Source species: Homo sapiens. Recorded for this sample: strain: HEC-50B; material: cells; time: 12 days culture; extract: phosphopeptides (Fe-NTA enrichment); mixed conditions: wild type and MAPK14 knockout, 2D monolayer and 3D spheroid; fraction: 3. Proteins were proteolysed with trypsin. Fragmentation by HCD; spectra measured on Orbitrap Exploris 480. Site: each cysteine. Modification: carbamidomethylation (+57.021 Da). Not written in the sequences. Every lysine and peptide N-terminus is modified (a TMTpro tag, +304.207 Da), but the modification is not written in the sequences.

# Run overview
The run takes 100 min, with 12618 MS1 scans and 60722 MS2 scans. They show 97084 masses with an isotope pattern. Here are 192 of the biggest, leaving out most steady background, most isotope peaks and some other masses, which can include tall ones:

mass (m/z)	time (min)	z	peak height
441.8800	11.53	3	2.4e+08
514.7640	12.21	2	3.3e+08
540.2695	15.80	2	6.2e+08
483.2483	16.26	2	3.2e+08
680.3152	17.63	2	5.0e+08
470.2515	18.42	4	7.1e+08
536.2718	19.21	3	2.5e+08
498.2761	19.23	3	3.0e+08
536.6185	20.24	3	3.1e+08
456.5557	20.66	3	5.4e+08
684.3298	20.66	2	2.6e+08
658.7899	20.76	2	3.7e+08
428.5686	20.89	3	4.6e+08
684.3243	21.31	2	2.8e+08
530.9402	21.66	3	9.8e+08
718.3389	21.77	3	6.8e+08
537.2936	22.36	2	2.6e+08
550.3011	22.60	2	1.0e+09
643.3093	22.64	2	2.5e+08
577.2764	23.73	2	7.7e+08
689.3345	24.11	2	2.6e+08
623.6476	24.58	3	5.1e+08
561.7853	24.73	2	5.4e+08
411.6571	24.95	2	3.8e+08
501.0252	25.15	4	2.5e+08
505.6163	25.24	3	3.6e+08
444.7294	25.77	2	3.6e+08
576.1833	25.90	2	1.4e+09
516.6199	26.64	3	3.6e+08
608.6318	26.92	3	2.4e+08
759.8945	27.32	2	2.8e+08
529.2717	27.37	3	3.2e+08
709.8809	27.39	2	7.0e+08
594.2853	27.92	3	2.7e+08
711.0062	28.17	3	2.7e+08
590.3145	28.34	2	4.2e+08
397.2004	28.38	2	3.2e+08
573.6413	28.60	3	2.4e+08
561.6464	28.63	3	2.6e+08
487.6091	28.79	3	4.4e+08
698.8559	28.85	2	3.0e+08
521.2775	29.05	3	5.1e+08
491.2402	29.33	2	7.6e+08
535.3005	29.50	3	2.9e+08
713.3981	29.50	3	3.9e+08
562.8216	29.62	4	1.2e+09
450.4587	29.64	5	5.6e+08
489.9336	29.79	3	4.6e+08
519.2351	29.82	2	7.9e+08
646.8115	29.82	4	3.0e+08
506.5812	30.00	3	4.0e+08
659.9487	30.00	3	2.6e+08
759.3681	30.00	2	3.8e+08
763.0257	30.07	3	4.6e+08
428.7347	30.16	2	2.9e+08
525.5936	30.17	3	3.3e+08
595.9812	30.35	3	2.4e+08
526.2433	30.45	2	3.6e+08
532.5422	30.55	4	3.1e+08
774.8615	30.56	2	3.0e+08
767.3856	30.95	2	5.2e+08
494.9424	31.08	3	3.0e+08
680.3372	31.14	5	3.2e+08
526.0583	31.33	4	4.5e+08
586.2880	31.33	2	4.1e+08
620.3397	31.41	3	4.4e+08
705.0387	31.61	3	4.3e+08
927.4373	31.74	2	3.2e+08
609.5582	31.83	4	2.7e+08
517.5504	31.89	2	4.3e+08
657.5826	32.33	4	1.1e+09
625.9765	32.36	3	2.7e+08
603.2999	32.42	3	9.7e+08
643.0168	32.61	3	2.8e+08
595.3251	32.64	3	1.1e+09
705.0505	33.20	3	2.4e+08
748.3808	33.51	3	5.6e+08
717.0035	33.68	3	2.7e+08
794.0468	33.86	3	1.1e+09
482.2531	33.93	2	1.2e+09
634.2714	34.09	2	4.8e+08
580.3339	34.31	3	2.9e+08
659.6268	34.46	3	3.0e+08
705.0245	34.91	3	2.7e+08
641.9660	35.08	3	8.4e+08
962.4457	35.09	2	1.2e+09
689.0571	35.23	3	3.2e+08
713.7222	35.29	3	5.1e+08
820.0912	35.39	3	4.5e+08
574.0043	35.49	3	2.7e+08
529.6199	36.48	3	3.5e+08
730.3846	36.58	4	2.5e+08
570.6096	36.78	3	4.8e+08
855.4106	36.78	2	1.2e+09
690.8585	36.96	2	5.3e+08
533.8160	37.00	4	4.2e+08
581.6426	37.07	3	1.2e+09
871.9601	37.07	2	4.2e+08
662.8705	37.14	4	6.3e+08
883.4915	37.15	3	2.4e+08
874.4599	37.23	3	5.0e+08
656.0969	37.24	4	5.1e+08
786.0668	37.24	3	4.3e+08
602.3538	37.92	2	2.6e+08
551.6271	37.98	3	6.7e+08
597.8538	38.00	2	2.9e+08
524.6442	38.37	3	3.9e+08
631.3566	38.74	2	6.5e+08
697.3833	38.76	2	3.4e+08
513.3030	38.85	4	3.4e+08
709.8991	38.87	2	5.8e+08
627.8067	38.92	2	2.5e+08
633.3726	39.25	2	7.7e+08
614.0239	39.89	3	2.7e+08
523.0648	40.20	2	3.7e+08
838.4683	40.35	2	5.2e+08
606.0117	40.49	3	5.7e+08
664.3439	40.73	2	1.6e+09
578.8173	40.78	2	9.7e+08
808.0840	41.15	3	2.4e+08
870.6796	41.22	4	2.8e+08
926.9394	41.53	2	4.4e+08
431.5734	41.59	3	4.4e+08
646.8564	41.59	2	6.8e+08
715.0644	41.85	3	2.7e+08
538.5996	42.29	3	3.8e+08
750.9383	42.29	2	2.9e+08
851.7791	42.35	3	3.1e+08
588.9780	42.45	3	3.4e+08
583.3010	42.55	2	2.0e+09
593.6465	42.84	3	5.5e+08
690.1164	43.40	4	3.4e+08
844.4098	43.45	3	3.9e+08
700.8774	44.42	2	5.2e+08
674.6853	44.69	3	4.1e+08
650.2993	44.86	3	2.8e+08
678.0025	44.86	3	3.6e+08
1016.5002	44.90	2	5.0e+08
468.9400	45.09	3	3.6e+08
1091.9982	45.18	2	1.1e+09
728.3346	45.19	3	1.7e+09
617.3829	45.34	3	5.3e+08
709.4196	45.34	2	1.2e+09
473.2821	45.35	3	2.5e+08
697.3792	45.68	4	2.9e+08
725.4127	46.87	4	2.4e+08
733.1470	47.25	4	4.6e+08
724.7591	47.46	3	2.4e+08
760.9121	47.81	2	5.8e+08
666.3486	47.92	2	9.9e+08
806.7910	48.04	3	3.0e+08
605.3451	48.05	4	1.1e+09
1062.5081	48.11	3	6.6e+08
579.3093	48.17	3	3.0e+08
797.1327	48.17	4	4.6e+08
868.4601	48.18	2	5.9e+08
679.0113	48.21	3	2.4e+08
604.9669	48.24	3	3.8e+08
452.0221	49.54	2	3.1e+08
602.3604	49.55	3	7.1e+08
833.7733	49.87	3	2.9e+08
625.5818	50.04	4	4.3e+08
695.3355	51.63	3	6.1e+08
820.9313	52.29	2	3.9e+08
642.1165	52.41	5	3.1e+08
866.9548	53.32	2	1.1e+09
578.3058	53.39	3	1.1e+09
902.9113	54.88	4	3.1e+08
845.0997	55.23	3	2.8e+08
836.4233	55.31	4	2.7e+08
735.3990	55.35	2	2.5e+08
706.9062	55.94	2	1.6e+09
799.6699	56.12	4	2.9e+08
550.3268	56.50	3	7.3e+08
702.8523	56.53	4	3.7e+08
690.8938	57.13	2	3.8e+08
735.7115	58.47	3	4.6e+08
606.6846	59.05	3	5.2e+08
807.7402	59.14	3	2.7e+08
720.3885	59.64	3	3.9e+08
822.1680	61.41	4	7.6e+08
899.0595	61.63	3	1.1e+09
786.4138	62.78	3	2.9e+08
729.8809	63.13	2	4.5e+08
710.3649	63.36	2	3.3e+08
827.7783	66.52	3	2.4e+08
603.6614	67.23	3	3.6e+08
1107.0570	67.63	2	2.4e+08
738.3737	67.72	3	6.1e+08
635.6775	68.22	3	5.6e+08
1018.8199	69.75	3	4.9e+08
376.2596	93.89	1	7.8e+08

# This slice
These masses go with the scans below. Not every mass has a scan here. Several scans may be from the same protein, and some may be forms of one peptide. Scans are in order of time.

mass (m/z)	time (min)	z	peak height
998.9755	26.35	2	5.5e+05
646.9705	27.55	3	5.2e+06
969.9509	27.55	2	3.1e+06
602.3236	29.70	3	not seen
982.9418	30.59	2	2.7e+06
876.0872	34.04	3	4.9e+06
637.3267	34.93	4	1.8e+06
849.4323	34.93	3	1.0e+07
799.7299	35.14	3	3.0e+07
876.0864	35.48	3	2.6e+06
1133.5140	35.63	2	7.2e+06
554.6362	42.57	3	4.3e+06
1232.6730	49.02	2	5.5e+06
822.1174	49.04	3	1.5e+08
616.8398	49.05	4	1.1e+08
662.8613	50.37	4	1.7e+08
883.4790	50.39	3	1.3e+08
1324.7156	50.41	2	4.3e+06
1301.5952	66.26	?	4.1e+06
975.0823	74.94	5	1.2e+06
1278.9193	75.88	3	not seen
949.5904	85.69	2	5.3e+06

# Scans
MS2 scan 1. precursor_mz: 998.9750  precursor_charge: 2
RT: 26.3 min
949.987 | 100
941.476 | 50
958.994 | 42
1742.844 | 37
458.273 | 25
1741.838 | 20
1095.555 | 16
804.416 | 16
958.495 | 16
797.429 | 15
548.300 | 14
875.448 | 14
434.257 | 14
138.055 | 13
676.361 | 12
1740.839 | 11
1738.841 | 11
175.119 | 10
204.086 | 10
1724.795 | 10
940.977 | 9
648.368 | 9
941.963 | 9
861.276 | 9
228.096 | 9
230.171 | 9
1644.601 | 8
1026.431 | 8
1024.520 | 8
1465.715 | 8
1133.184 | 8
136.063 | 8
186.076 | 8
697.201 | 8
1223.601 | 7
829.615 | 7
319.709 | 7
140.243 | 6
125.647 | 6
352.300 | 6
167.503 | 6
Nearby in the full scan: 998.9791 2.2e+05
Assigned peaks:
ion	m/z
precursor-98^2	949.99
y9	941.48
y4	458.27
y11-98	1095.56
b4	804.42
b6-98	958.50
y7	797.43
b2	548.30
b5	875.45
b1	434.26
b3	676.36
y1	175.12
a3	648.37
y10-98	1024.52
y14-98	1465.72
y12-98	1223.60
Match: ENQQAT(+79.97)SGPNQPSVR (prob. 90%); or ENQQATS(+79.97)GPNQPSVR (prob. 5%)
Localization is not certain.
From: Y-box-binding protein 3 (YBX3, P16989)

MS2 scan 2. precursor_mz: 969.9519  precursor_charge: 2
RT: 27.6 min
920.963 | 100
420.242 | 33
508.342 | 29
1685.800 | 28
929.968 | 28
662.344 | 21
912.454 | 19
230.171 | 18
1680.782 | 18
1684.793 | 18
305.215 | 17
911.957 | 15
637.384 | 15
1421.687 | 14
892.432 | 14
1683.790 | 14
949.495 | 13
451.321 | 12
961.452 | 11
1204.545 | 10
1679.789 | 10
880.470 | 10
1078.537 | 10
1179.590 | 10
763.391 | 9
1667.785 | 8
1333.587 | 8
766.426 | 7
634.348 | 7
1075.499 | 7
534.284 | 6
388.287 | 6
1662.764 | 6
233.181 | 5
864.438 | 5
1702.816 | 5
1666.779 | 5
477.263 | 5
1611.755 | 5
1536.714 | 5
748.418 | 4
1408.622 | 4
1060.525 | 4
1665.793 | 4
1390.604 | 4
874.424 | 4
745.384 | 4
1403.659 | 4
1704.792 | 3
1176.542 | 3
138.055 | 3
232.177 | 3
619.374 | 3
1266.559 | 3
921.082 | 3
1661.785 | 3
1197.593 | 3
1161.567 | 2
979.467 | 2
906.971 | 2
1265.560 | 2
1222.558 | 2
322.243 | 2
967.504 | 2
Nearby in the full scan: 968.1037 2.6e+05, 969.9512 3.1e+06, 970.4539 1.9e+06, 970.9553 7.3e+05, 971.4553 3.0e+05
Assigned peaks:
ion	m/z
precursor-98^2	920.96
b1	420.24
y2	508.34
b4	662.34
tag ion	305.22
y3	637.38
y11-98	1421.69
b6	892.43
y6-98	949.50
y1	451.32
b9-98	1204.55
y5	880.47
y7-98	1078.54
y8-98	1179.59
b5	763.39
b10-98	1333.59
y4	766.43
a4	634.35
b8-98	1075.50
b3	534.28
a6	864.44
b2	477.26
y4-18	748.42
b11-98	1390.60
b6-18	874.42
b5-18	745.38
y3-18	619.37
Match: DGGQTES(+79.97)NEEGK (prob. 99%)
From: Ubiquitin-associated protein 2-like (UBAP2L, Q14157)

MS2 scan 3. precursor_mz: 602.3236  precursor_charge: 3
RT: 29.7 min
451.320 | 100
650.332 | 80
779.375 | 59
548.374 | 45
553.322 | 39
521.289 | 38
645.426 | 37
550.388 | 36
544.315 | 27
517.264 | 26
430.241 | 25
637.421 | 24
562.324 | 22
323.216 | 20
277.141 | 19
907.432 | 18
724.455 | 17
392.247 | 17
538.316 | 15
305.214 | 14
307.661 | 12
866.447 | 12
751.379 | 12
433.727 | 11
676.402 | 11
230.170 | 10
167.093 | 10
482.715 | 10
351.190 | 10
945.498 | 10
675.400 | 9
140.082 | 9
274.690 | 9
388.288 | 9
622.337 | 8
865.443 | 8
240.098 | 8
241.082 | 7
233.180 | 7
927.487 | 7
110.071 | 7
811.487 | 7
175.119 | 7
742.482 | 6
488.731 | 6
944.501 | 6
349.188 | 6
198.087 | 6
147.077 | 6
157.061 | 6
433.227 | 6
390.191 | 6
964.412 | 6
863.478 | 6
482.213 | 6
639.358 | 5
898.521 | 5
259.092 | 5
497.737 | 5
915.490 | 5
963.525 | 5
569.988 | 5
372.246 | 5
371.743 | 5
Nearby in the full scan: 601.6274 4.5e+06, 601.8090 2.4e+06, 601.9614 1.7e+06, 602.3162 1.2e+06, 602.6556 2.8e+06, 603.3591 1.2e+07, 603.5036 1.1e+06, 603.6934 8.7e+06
Assigned peaks:
ion	m/z
y1	451.32
b3	650.33
b4	779.38
b2	521.29
y2	550.39
y3	637.42
b5	907.43
y4	724.46
b1	392.25
tag ion	305.21
a4	751.38
a3	622.34
internal EE-18	241.08
y5	811.49
y6	898.52
internal EE	259.09
Match: SEEEQSSSSVK (prob. 90%)
From: Heterogeneous nuclear ribonucleoproteins C1/C2 (HNRNPC, P07910)

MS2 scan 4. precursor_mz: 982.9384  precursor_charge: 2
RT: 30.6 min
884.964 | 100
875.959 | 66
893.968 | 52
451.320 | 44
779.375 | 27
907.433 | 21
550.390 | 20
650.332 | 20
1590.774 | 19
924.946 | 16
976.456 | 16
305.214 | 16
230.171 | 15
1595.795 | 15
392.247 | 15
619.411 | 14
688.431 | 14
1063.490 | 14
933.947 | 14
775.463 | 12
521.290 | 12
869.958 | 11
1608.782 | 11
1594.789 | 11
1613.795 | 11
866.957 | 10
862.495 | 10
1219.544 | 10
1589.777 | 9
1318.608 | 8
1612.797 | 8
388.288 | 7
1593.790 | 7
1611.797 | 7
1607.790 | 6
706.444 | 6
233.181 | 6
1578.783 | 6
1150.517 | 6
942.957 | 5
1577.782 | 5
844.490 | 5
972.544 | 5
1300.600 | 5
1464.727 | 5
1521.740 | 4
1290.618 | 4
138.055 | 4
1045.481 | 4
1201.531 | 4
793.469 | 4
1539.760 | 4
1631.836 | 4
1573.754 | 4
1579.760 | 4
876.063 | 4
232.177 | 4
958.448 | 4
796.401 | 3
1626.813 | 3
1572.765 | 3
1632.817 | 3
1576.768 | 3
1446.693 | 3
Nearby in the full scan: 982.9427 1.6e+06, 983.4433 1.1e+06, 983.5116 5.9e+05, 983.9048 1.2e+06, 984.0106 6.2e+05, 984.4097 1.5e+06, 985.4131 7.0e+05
Relative to scan 3, this peptide measures about 159.91 Da heavier. Recurring here: scan 3's b1, b2, b3, b4, b5, y1 and y2.
Assigned peaks:
ion	m/z
y1	451.32
b4	779.38
b5	907.43
y2	550.39
b3	650.33
b6-98	976.46
tag ion	305.21
b1	392.25
y3-98	619.41
b7-98	1063.49
precursor-98^2	933.95
b2	521.29
y4-98	706.44
b8-98	1150.52
y5-98	793.47
Match: SEEEQS(+79.97)SSS(+79.97)VK (prob. 95%)
From: Heterogeneous nuclear ribonucleoproteins C1/C2 (HNRNPC, P07910)

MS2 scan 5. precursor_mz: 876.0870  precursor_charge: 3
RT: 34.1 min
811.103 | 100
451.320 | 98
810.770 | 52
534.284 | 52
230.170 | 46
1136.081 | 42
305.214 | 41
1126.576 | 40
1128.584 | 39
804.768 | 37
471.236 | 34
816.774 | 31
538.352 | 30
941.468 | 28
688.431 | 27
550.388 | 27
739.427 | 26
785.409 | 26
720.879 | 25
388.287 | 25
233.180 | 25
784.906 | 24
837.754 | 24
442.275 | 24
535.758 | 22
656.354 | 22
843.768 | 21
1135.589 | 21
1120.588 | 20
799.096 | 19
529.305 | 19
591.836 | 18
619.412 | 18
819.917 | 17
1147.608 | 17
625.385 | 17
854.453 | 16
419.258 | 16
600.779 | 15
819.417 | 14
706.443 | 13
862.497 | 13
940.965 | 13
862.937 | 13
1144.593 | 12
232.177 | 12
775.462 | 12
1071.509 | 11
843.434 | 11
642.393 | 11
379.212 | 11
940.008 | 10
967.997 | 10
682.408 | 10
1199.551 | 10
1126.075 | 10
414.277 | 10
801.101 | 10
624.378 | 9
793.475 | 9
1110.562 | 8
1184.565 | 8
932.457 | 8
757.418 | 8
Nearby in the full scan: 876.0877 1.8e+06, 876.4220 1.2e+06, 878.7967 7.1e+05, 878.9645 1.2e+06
Assigned peaks:
ion	m/z
y1	451.32
b2	534.28
tag ion	305.21
y2	550.39
b8^2 M+1	785.41
b7^2	720.88
b8^2	784.91
b6^2	656.35
precursor-98^3 M+1	843.77
b5^2	591.84
y3-98	619.41
b9-98^2 M+1	819.92
b1	419.26
b9-98^2	819.42
y4-98	706.44
b10-98^2	862.94
precursor-98^3	843.43
y5-98	793.48
Match: NDKSEEEQS(+79.97)SSS(+79.97)VK (prob. 90%); or NDKSEEEQS(+79.97)SS(+79.97)SVK (prob. 10%)
Localization is not certain.
From: Heterogeneous nuclear ribonucleoproteins C1/C2 (HNRNPC, P07910)

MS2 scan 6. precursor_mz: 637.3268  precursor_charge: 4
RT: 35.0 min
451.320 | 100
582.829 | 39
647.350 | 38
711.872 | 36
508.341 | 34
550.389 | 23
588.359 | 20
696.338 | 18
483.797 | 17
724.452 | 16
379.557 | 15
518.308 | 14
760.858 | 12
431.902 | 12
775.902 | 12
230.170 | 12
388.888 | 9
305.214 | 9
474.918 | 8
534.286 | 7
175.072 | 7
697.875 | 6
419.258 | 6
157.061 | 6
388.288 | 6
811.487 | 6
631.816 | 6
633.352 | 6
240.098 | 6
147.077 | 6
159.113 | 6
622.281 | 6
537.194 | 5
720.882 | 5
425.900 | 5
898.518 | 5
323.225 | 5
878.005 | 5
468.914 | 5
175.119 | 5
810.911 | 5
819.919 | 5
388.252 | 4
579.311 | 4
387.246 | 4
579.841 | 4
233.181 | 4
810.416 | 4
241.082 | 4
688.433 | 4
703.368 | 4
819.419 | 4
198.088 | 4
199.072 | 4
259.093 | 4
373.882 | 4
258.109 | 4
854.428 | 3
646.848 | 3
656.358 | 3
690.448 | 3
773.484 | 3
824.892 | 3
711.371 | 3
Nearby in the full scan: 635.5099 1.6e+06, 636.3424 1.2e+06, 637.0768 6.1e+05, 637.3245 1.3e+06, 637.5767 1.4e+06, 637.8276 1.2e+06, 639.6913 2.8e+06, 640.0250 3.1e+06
Compared with scan 5, the neutral mass is about 79.96 Da lighter. Shared peaks include scan 5's b1, b2, y1 and y2.
Assigned peaks:
ion	m/z
y1	451.32
b5-98^2	582.83
b6-98^2	647.35
b7-98^2	711.87
y2	550.39
b6^2	696.34
b3^2	483.80
y4	724.45
b4-98^2	518.31
b7^2	760.86
b8-98^2	775.90
tag ion	305.21
b2	534.29
internal SS	175.07
b1	419.26
internal SS-18	157.06
y5	811.49
b5^2	631.82
internal EQ-18	240.10
internal SS-28	147.08
y6	898.52
b9-98^2 M+1	819.92
internal EE-18	241.08
b9-98^2	819.42
internal EE	259.09
internal EQ	258.11
b8^2	824.89
Match: NDKS(+79.97)EEEQSSSSVK (prob. 99%)
From: Heterogeneous nuclear ribonucleoproteins C1/C2 (HNRNPC, P07910)

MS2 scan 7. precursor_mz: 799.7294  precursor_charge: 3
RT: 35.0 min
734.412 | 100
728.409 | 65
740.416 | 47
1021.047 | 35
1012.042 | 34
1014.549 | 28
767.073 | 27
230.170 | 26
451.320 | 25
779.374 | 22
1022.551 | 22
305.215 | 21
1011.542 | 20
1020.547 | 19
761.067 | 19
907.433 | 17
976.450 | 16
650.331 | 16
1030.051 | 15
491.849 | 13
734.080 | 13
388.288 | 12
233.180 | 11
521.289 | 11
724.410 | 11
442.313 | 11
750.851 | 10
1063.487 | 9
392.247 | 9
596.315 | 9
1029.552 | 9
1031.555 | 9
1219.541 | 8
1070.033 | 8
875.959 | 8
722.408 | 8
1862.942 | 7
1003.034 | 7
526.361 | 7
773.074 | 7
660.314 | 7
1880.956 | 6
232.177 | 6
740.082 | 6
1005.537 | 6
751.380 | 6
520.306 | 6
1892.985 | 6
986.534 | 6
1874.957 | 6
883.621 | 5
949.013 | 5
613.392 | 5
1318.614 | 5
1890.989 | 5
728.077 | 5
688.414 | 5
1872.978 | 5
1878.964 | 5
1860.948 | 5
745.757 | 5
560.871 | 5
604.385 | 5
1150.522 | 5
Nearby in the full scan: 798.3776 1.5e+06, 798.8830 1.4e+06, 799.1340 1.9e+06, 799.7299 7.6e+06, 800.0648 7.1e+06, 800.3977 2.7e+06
Relative to scan 4, this peptide measures about 432.30 Da heavier. Shared peaks include that scan's b1, b2, b3, b4, b5 and y1.
Assigned peaks:
ion	m/z
precursor-98^3	767.07
y1	451.32
b4	779.37
tag ion	305.22
b5	907.43
b6-98	976.45
b3	650.33
y3^2	491.85
b2	521.29
y2^2	442.31
b7-98	1063.49
b1	392.25
y4-98^2	526.36
a4	751.38
y2	883.62
y6-98^2	613.39
b8-98	1150.52
Match: SEEEQS(+79.97)SSS(+79.97)VKK (prob. 75%); or SEEEQSSS(+79.97)S(+79.97)VKK (prob. 10%); or SEEEQSS(+79.97)SS(+79.97)VKK (prob. 5%)
Localization is not certain.
From: Heterogeneous nuclear ribonucleoproteins C1/C2 (HNRNPC, P07910)

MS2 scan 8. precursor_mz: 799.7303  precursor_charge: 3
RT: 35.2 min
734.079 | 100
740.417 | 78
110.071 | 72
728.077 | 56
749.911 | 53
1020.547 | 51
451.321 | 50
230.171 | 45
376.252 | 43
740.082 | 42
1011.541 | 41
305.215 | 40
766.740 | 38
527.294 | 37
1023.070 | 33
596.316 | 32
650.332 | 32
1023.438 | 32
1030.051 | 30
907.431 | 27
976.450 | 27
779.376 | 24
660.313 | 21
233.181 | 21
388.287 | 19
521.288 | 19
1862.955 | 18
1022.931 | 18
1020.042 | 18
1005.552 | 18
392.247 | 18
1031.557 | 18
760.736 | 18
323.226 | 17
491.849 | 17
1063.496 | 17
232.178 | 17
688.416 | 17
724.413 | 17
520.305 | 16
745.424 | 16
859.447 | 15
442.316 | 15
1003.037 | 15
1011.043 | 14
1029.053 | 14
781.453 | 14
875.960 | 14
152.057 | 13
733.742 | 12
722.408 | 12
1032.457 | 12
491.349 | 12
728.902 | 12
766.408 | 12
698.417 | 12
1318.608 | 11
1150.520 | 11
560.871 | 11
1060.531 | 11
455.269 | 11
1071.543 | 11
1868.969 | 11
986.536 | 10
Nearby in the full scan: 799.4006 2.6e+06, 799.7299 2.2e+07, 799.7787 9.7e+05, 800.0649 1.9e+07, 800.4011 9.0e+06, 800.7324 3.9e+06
Assigned peaks:
ion	m/z
y1	451.32
tag ion	305.22
b3	650.33
b5	907.43
b6-98	976.45
b4	779.38
b2	521.29
b1	392.25
y3^2	491.85
b7-98	1063.50
y2^2	442.32
b8-98	1150.52
Match: SEEEQS(+79.97)SSS(+79.97)VKK (prob. 35%); or SEEEQSS(+79.97)SS(+79.97)VKK (prob. 25%); or SEEEQSSS(+79.97)S(+79.97)VKK (prob. 25%); or SEEEQSS(+79.97)S(+79.97)SVKK (prob. 5%)
Localization is not certain.
From: Heterogeneous nuclear ribonucleoproteins C1/C2 (HNRNPC, P07910)

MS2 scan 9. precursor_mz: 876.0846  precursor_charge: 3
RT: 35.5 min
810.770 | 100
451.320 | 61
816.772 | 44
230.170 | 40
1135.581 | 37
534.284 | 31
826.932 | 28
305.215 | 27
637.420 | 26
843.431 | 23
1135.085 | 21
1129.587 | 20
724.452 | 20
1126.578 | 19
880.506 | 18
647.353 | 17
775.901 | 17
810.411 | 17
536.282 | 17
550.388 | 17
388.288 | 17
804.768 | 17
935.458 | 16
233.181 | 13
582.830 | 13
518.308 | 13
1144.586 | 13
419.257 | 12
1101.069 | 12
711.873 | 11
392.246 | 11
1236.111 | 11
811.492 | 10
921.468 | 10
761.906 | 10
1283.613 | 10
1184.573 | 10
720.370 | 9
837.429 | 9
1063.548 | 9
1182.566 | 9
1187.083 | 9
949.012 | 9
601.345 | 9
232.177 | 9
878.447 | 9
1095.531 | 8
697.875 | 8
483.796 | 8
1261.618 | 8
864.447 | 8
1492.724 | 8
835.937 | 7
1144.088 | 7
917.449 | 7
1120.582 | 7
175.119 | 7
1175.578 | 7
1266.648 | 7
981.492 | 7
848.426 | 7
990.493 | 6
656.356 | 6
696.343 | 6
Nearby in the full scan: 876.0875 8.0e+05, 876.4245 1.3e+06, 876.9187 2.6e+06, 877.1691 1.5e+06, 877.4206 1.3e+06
The same precursor as scan 5. A modification may sit on another residue here, which would move the fragments between the two sites. The peaks in common include that scan's b1, b2, y1 and y2.
Assigned peaks:
ion	m/z
y1	451.32
b2	534.28
tag ion	305.22
y3	637.42
precursor-98^3	843.43
y4	724.45
y6-98	880.51
b6-98^2	647.35
b8-98^2	775.90
y2	550.39
b5-98^2	582.83
b4-98^2	518.31
b1	419.26
b7-98^2	711.87
y5	811.49
b3^2	483.80
y9-98	1266.65
b6^2	696.34
Match: NDKS(+79.97)EEEQS(+79.97)SSSVK (prob. 80%); or NDKS(+79.97)EEEQSS(+79.97)SSVK (prob. 15%)
Localization is not certain.
From: Heterogeneous nuclear ribonucleoproteins C1/C2 (HNRNPC, P07910)

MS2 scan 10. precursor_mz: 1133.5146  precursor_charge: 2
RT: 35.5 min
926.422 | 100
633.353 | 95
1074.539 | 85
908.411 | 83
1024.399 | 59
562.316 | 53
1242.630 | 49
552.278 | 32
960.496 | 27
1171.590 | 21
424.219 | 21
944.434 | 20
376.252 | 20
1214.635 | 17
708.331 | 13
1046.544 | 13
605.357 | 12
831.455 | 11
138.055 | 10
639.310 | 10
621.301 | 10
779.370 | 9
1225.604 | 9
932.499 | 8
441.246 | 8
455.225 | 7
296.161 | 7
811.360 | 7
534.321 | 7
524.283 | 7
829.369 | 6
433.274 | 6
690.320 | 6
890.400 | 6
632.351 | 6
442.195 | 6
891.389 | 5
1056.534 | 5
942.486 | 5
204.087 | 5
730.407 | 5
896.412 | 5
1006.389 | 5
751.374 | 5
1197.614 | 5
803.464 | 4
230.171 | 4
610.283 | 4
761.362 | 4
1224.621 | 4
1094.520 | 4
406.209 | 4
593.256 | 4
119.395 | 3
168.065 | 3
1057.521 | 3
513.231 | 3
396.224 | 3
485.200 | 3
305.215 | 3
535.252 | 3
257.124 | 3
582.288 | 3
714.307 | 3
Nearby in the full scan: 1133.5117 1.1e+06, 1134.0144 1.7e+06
Assigned peaks:
ion	m/z
y9-98	926.42
b4	633.35
b8	1074.54
y9	1024.40
b3	562.32
b10	1242.63
internal PPTQQ	552.28
b7	960.50
b9	1171.59
internal PPTQ	424.22
b1	376.25
a10	1214.64
a8	1046.54
a4	605.36
b6	831.46
b10-17	1225.60
a7	932.50
internal PTQQ	455.23
internal PPT	296.16
a3	534.32
y8-98	829.37
b2	433.27
internal PTEN	442.20
b8-18	1056.53
b7-18	942.49
b5	730.41
y9-18	1006.39
a6	803.46
internal PTENPA	610.28
b10-18	1224.62
y11-98	1094.52
b8-17	1057.52
tag ion	305.22
internal QQ	257.12
Match: AGEAPTENPAPPTQQS(+79.97)SAE (prob. 50%); or AGEAPTENPAPPTQQSS(+79.97)AE (prob. 35%); or AGEAPTENPAPPT(+79.97)QQSSAE (prob. 10%)
Localization is not certain.
From: Y-box-binding protein 3 (YBX3, P16989)

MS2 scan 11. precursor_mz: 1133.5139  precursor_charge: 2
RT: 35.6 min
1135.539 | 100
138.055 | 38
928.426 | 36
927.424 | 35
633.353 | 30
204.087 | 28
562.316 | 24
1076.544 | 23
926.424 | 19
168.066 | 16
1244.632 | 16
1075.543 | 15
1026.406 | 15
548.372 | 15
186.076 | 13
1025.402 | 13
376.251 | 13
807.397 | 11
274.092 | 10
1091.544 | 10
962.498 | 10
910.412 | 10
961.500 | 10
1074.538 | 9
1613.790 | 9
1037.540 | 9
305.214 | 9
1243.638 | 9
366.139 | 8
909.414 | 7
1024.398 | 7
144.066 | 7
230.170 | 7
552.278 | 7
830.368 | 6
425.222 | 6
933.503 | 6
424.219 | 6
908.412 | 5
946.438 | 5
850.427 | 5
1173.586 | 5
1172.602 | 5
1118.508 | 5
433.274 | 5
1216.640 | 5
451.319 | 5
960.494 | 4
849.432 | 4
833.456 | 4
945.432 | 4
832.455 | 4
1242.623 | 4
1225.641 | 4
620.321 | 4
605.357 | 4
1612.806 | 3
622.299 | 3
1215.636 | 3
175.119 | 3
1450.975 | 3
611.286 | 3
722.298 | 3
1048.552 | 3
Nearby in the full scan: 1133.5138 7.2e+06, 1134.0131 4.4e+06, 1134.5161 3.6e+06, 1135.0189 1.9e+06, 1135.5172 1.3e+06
Assigned peaks:
ion	m/z
b4	633.35
b3	562.32
y9-98	926.42
b1	376.25
b8	1074.54
tag ion	305.21
y9	1024.40
b2	433.27
b7	960.49
b10	1242.62
a4	605.36
Match: AGEAPTENPAPPTQQS(+79.97)SAE (prob. 40%); or AGEAPTENPAPPTQQSS(+79.97)AE (prob. 35%); or AGEAPTENPAPPT(+79.97)QQSSAE (prob. 10%)
Localization is not certain.
From: Y-box-binding protein 3 (YBX3, P16989)

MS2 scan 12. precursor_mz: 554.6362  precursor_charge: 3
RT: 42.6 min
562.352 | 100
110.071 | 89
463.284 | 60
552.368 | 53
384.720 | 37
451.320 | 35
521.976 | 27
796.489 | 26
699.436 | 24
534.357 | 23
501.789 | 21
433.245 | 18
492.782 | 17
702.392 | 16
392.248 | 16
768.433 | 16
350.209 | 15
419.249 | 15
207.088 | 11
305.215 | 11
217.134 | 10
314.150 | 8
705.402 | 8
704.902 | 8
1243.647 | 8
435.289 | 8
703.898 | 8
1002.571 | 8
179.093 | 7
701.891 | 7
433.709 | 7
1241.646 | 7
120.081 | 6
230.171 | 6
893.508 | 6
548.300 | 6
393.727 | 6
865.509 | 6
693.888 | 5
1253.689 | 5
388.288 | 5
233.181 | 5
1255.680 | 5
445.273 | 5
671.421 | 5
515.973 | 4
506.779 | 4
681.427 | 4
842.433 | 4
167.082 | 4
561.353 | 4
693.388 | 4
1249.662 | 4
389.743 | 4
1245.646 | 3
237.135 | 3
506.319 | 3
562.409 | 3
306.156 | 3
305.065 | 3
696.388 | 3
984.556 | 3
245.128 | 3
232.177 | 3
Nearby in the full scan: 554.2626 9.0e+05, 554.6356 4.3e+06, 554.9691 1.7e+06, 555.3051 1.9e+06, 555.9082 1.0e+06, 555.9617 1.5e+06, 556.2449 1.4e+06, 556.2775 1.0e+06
Assigned peaks:
ion	m/z
b3	562.35
imm. H	110.07
b2	463.28
y2	552.37
b5-98^2	384.72
y1	451.32
precursor-98^3	521.98
y4	796.49
y3	699.44
a3	534.36
y6-98^2	501.79
b6-98^2	433.25
b1	392.25
b5-98	768.43
b4^2	350.21
tag ion	305.22
internal PF-28	217.13
a2	435.29
y6-98	1002.57
b5^2	433.71
imm. F	120.08
y5-98	865.51
b2-18	445.27
b7-98^2	506.78
y3-18	681.43
y4-18^2	389.74
internal VH	237.14
internal HS(+79.97)	305.07
internal PF	245.13
Match: SAVHS(+79.97)PFTK (prob. 99%)
From: Ubiquitin-associated protein 2-like (UBAP2L, Q14157)

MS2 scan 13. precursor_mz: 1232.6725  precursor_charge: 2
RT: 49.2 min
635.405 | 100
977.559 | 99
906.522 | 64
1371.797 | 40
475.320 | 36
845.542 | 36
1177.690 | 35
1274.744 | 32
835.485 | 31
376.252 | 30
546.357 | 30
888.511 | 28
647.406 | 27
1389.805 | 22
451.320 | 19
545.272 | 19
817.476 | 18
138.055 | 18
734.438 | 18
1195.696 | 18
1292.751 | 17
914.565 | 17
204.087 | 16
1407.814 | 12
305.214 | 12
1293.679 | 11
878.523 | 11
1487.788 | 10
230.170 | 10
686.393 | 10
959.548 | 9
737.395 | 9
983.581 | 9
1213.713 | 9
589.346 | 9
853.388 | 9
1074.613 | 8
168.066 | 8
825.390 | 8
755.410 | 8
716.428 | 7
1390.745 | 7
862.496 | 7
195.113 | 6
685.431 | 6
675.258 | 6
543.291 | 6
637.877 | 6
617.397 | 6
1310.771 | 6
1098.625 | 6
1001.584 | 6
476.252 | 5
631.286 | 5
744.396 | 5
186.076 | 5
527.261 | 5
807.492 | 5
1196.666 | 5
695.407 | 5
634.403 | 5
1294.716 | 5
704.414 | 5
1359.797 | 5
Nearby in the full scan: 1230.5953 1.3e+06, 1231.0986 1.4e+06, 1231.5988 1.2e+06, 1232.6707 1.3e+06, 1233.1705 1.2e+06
Assigned peaks:
ion	m/z
y3	635.41
b8	977.56
b7	906.52
b2	475.32
y5	845.54
b6	835.49
b1	376.25
b3	546.36
b7-18	888.51
b4	647.41
y11-98	1389.81
y1	451.32
b6-18	817.48
b5	734.44
y9-98	1195.70
y10-98	1292.75
y6-98	914.57
tag ion	305.21
y9	1293.68
a7	878.52
y11	1487.79
b8-18	959.55
b9	1074.61
b5-18	716.43
internal PP	195.11
y3-18	617.40
internal PPPPS	476.25
y11^2	744.40
a6	807.49
y11-98^2	695.41
Match: AVATSTAAPPPPSS(+79.97)PLPSK (prob. 95%)
From: Ubiquitin-associated protein 2-like (UBAP2L, Q14157)

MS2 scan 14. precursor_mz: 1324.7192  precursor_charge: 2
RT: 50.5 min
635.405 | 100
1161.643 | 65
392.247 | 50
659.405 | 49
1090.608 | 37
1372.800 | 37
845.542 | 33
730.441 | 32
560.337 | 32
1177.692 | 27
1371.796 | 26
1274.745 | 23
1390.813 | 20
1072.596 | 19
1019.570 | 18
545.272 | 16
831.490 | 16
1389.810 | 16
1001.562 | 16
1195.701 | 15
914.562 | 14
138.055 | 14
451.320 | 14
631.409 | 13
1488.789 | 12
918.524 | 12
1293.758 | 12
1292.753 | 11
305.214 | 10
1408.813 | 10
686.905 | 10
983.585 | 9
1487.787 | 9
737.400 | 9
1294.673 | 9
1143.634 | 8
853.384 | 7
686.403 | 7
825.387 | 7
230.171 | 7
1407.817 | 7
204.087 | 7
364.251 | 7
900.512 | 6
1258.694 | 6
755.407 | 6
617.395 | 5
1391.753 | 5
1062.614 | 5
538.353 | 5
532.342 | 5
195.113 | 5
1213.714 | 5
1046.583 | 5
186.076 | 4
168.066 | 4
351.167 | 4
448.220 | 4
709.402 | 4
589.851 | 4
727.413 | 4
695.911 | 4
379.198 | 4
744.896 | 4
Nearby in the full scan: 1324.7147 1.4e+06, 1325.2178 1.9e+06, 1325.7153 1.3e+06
Relative to scan 13, this peptide measures about 184.09 Da heavier. Recurring here: scan 13's y1, y3, y5 and y11. Shifted by that mass: that scan's b1 to 560.34 (b3 here), b2 to 659.41 (b4 here), b3 to 730.44 (b5 here), b4 to 831.49 (b6 here), b5 to 918.52 (b7 here).
Assigned peaks:
ion	m/z
y3	635.41
b10	1161.64
b1	392.25
b4	659.41
b9	1090.61
y5	845.54
b5	730.44
b3	560.34
y11-98 M+1	1390.81
b9-18	1072.60
b8	1019.57
b6	831.49
y11-98	1389.81
b8-18	1001.56
y9-98	1195.70
y6-98	914.56
y1	451.32
a4	631.41
y11 M+1	1488.79
b7	918.52
y10-98 M+1	1293.76
y10-98	1292.75
tag ion	305.21
y11	1487.79
b10-18	1143.63
a1	364.25
b7-18	900.51
b11	1258.69
y3-18	617.40
a9	1062.61
y2	538.35
a3	532.34
internal PP	195.11
internal PPPS	379.20
Match: SPAVATSTAAPPPPSS(+79.97)PLPSK (prob. 95%)
From: Ubiquitin-associated protein 2-like (UBAP2L, Q14157)

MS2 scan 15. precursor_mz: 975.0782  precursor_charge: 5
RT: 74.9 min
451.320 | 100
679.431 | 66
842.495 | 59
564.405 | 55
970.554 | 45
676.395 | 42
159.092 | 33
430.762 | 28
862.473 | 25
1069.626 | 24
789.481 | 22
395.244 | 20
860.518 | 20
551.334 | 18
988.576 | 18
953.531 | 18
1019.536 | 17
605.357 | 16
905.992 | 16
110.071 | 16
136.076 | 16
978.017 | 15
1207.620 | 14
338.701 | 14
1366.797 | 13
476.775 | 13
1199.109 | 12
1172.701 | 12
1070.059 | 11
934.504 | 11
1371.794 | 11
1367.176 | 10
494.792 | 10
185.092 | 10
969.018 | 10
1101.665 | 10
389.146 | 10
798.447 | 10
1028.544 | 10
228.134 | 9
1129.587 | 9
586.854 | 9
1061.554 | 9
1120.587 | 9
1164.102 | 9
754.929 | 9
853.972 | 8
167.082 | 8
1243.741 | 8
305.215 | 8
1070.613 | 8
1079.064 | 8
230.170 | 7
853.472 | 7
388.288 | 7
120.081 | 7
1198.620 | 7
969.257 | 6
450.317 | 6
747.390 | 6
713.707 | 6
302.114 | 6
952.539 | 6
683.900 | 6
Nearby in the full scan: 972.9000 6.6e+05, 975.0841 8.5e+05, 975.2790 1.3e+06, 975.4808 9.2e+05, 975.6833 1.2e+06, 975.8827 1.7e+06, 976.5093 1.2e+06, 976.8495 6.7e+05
Assigned peaks:
ion	m/z
y1	451.32
y3	679.43
y4	842.50
y2	564.41
y5	970.55
b4	676.40
imm. W	159.09
b14^2	862.47
y6	1069.63
b5	789.48
b6	860.52
b7	988.58
y5-17	953.53
b18-18^2	1019.54
b3	605.36
b15^2	905.99
imm. H	110.07
imm. Y	136.08
b17^2	978.02
b22-18^2	1207.62
y9	1366.80
y5-18^2	476.78
b9	1172.70
b19-18^2	1070.06
b16^2	934.50
b11	1371.79
b24^2	1367.18
internal PS	185.09
b17-18^2	969.02
b8	1101.67
internal SWD	389.15
b13^2	798.45
b18^2	1028.54
internal VQ	228.13
b20^2	1129.59
b20-18^2	1120.59
b21-18^2	1164.10
b12^2	754.93
b14-18^2 M+1	853.97
internal PS-18	167.08
b10	1243.74
tag ion	305.22
b19^2	1079.06
b14-18^2	853.47
internal WD	302.11
y5-18	952.54
y9^2	683.90
Match: TAQALAQLAAQHSQSGSTTTSSWDMGSTTQS(+79.97)PSLVQYDLK (prob. 30%); or TAQALAQLAAQHSQSGSTTTS(+79.97)SWDMGSTTQSPSLVQYDLK (prob. 15%); or TAQALAQLAAQHSQSGST(+79.97)TTSSWDMGSTTQSPSLVQYDLK (prob. 10%); or TAQALAQLAAQHSQSGS(+79.97)TTTSSWDMGSTTQSPSLVQYDLK (prob. 10%); or anything else (prob. 35%)
Localization is not certain.
From: Ubiquitin-associated protein 2-like (UBAP2L, Q14157), if the peptide is right

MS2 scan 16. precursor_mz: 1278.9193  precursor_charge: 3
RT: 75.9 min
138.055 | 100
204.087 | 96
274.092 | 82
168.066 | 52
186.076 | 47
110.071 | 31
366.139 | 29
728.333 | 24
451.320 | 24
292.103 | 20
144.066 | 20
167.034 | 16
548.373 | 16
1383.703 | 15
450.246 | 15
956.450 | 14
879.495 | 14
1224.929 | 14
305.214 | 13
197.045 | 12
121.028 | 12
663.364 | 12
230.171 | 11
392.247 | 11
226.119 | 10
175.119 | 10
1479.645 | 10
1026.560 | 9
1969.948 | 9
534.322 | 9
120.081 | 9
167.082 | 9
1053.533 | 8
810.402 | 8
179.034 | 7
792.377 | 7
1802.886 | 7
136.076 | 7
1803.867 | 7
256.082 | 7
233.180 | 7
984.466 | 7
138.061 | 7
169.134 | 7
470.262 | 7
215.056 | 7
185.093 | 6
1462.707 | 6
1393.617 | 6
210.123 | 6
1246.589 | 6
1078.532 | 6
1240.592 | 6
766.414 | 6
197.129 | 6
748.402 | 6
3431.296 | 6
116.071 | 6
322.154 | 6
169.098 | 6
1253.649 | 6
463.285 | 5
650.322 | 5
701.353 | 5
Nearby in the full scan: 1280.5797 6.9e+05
Assigned peaks:
ion	m/z
imm. H	110.07
y5	728.33
y3	450.25
y7	956.45
tag ion	305.21
b4	663.36
b1	392.25
y1	175.12
y12	1479.65
b3	534.32
imm. F	120.08
b5	810.40
imm. Y	136.08
y24-18^2	1393.62
b2	463.29
Match: SAAEM(+15.99)YGS(+79.97)VTEHPSPSPLLSSSFDLDYDFQR via the M+1 peak (prob. 40%); or SAAEM(+15.99)YGSVTEHPS(+79.97)PSPLLSSSFDLDYDFQR via the M+1 peak (prob. 15%); or SAAEM(+15.99)YGSVTEHPSPS(+79.97)PLLSSSFDLDYDFQR via the M+1 peak (prob. 15%); or SAAEM(+15.99)Y(+79.97)GSVTEHPSPSPLLSSSFDLDYDFQR via the M+1 peak (prob. 15%); or anything else (prob. 15%)
Localization is not certain.
From: Heterogeneous nuclear ribonucleoproteins C1/C2 (HNRNPC, P07910)

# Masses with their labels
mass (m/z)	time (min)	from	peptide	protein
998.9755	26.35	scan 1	ENQQAT(+79.97)SGPNQPSVR (site uncertain)	YBX3
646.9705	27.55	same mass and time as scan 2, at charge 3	DGGQTES(+79.97)NEEGK	UBAP2L
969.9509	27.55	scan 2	DGGQTES(+79.97)NEEGK	UBAP2L
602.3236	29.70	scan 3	SEEEQSSSSVK	HNRNPC
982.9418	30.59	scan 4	SEEEQS(+79.97)SSS(+79.97)VK	HNRNPC
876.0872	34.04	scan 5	NDKSEEEQS(+79.97)SSS(+79.97)VK (site uncertain)	HNRNPC
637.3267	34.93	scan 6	NDKS(+79.97)EEEQSSSSVK	HNRNPC
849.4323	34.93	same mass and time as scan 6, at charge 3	NDKS(+79.97)EEEQSSSSVK	HNRNPC
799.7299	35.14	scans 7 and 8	SEEEQS(+79.97)SSS(+79.97)VKK (site uncertain)	HNRNPC
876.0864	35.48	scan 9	NDKS(+79.97)EEEQS(+79.97)SSSVK (site uncertain)	HNRNPC
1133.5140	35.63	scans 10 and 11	AGEAPTENPAPPTQQS(+79.97)SAE (site uncertain)	YBX3
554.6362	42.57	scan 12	SAVHS(+79.97)PFTK	UBAP2L
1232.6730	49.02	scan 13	AVATSTAAPPPPSS(+79.97)PLPSK	UBAP2L
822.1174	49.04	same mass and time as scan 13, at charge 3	AVATSTAAPPPPSS(+79.97)PLPSK	UBAP2L
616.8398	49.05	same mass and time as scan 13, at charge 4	AVATSTAAPPPPSS(+79.97)PLPSK	UBAP2L
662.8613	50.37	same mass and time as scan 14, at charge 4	SPAVATSTAAPPPPSS(+79.97)PLPSK	UBAP2L
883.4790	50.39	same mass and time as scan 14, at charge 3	SPAVATSTAAPPPPSS(+79.97)PLPSK	UBAP2L
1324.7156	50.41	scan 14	SPAVATSTAAPPPPSS(+79.97)PLPSK	UBAP2L
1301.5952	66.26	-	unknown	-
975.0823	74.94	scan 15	TAQALAQLAAQHSQSGSTTTSSWDMGSTTQS(+79.97)PSLVQYDLK (only a guess)	UBAP2L, if the peptide is right
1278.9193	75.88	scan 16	SAAEM(+15.99)YGS(+79.97)VTEHPSPSPLLSSSFDLDYDFQR via the M+1 peak (site uncertain)	HNRNPC
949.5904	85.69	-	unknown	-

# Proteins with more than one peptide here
- Scans 1, 10 and 11: 2 peptides of Y-box-binding protein 3 (YBX3, P16989). These scans cover residues 312-326 and 354-372 of its 372 residues.
- Scans 2, 12, 13 and 14: 4 peptides of Ubiquitin-associated protein 2-like (UBAP2L, Q14157). These scans cover residues 110-121, 412-420 and 439-459 of its 1087 residues. Scan 15 may belong here too.
- Scans 3, 4, 5, 6, 7, 8, 9 and 16: 4 peptides of Heterogeneous nuclear ribonucleoproteins C1/C2 (HNRNPC, P07910). These scans cover residues 100-130 and 230-244 of its 306 residues.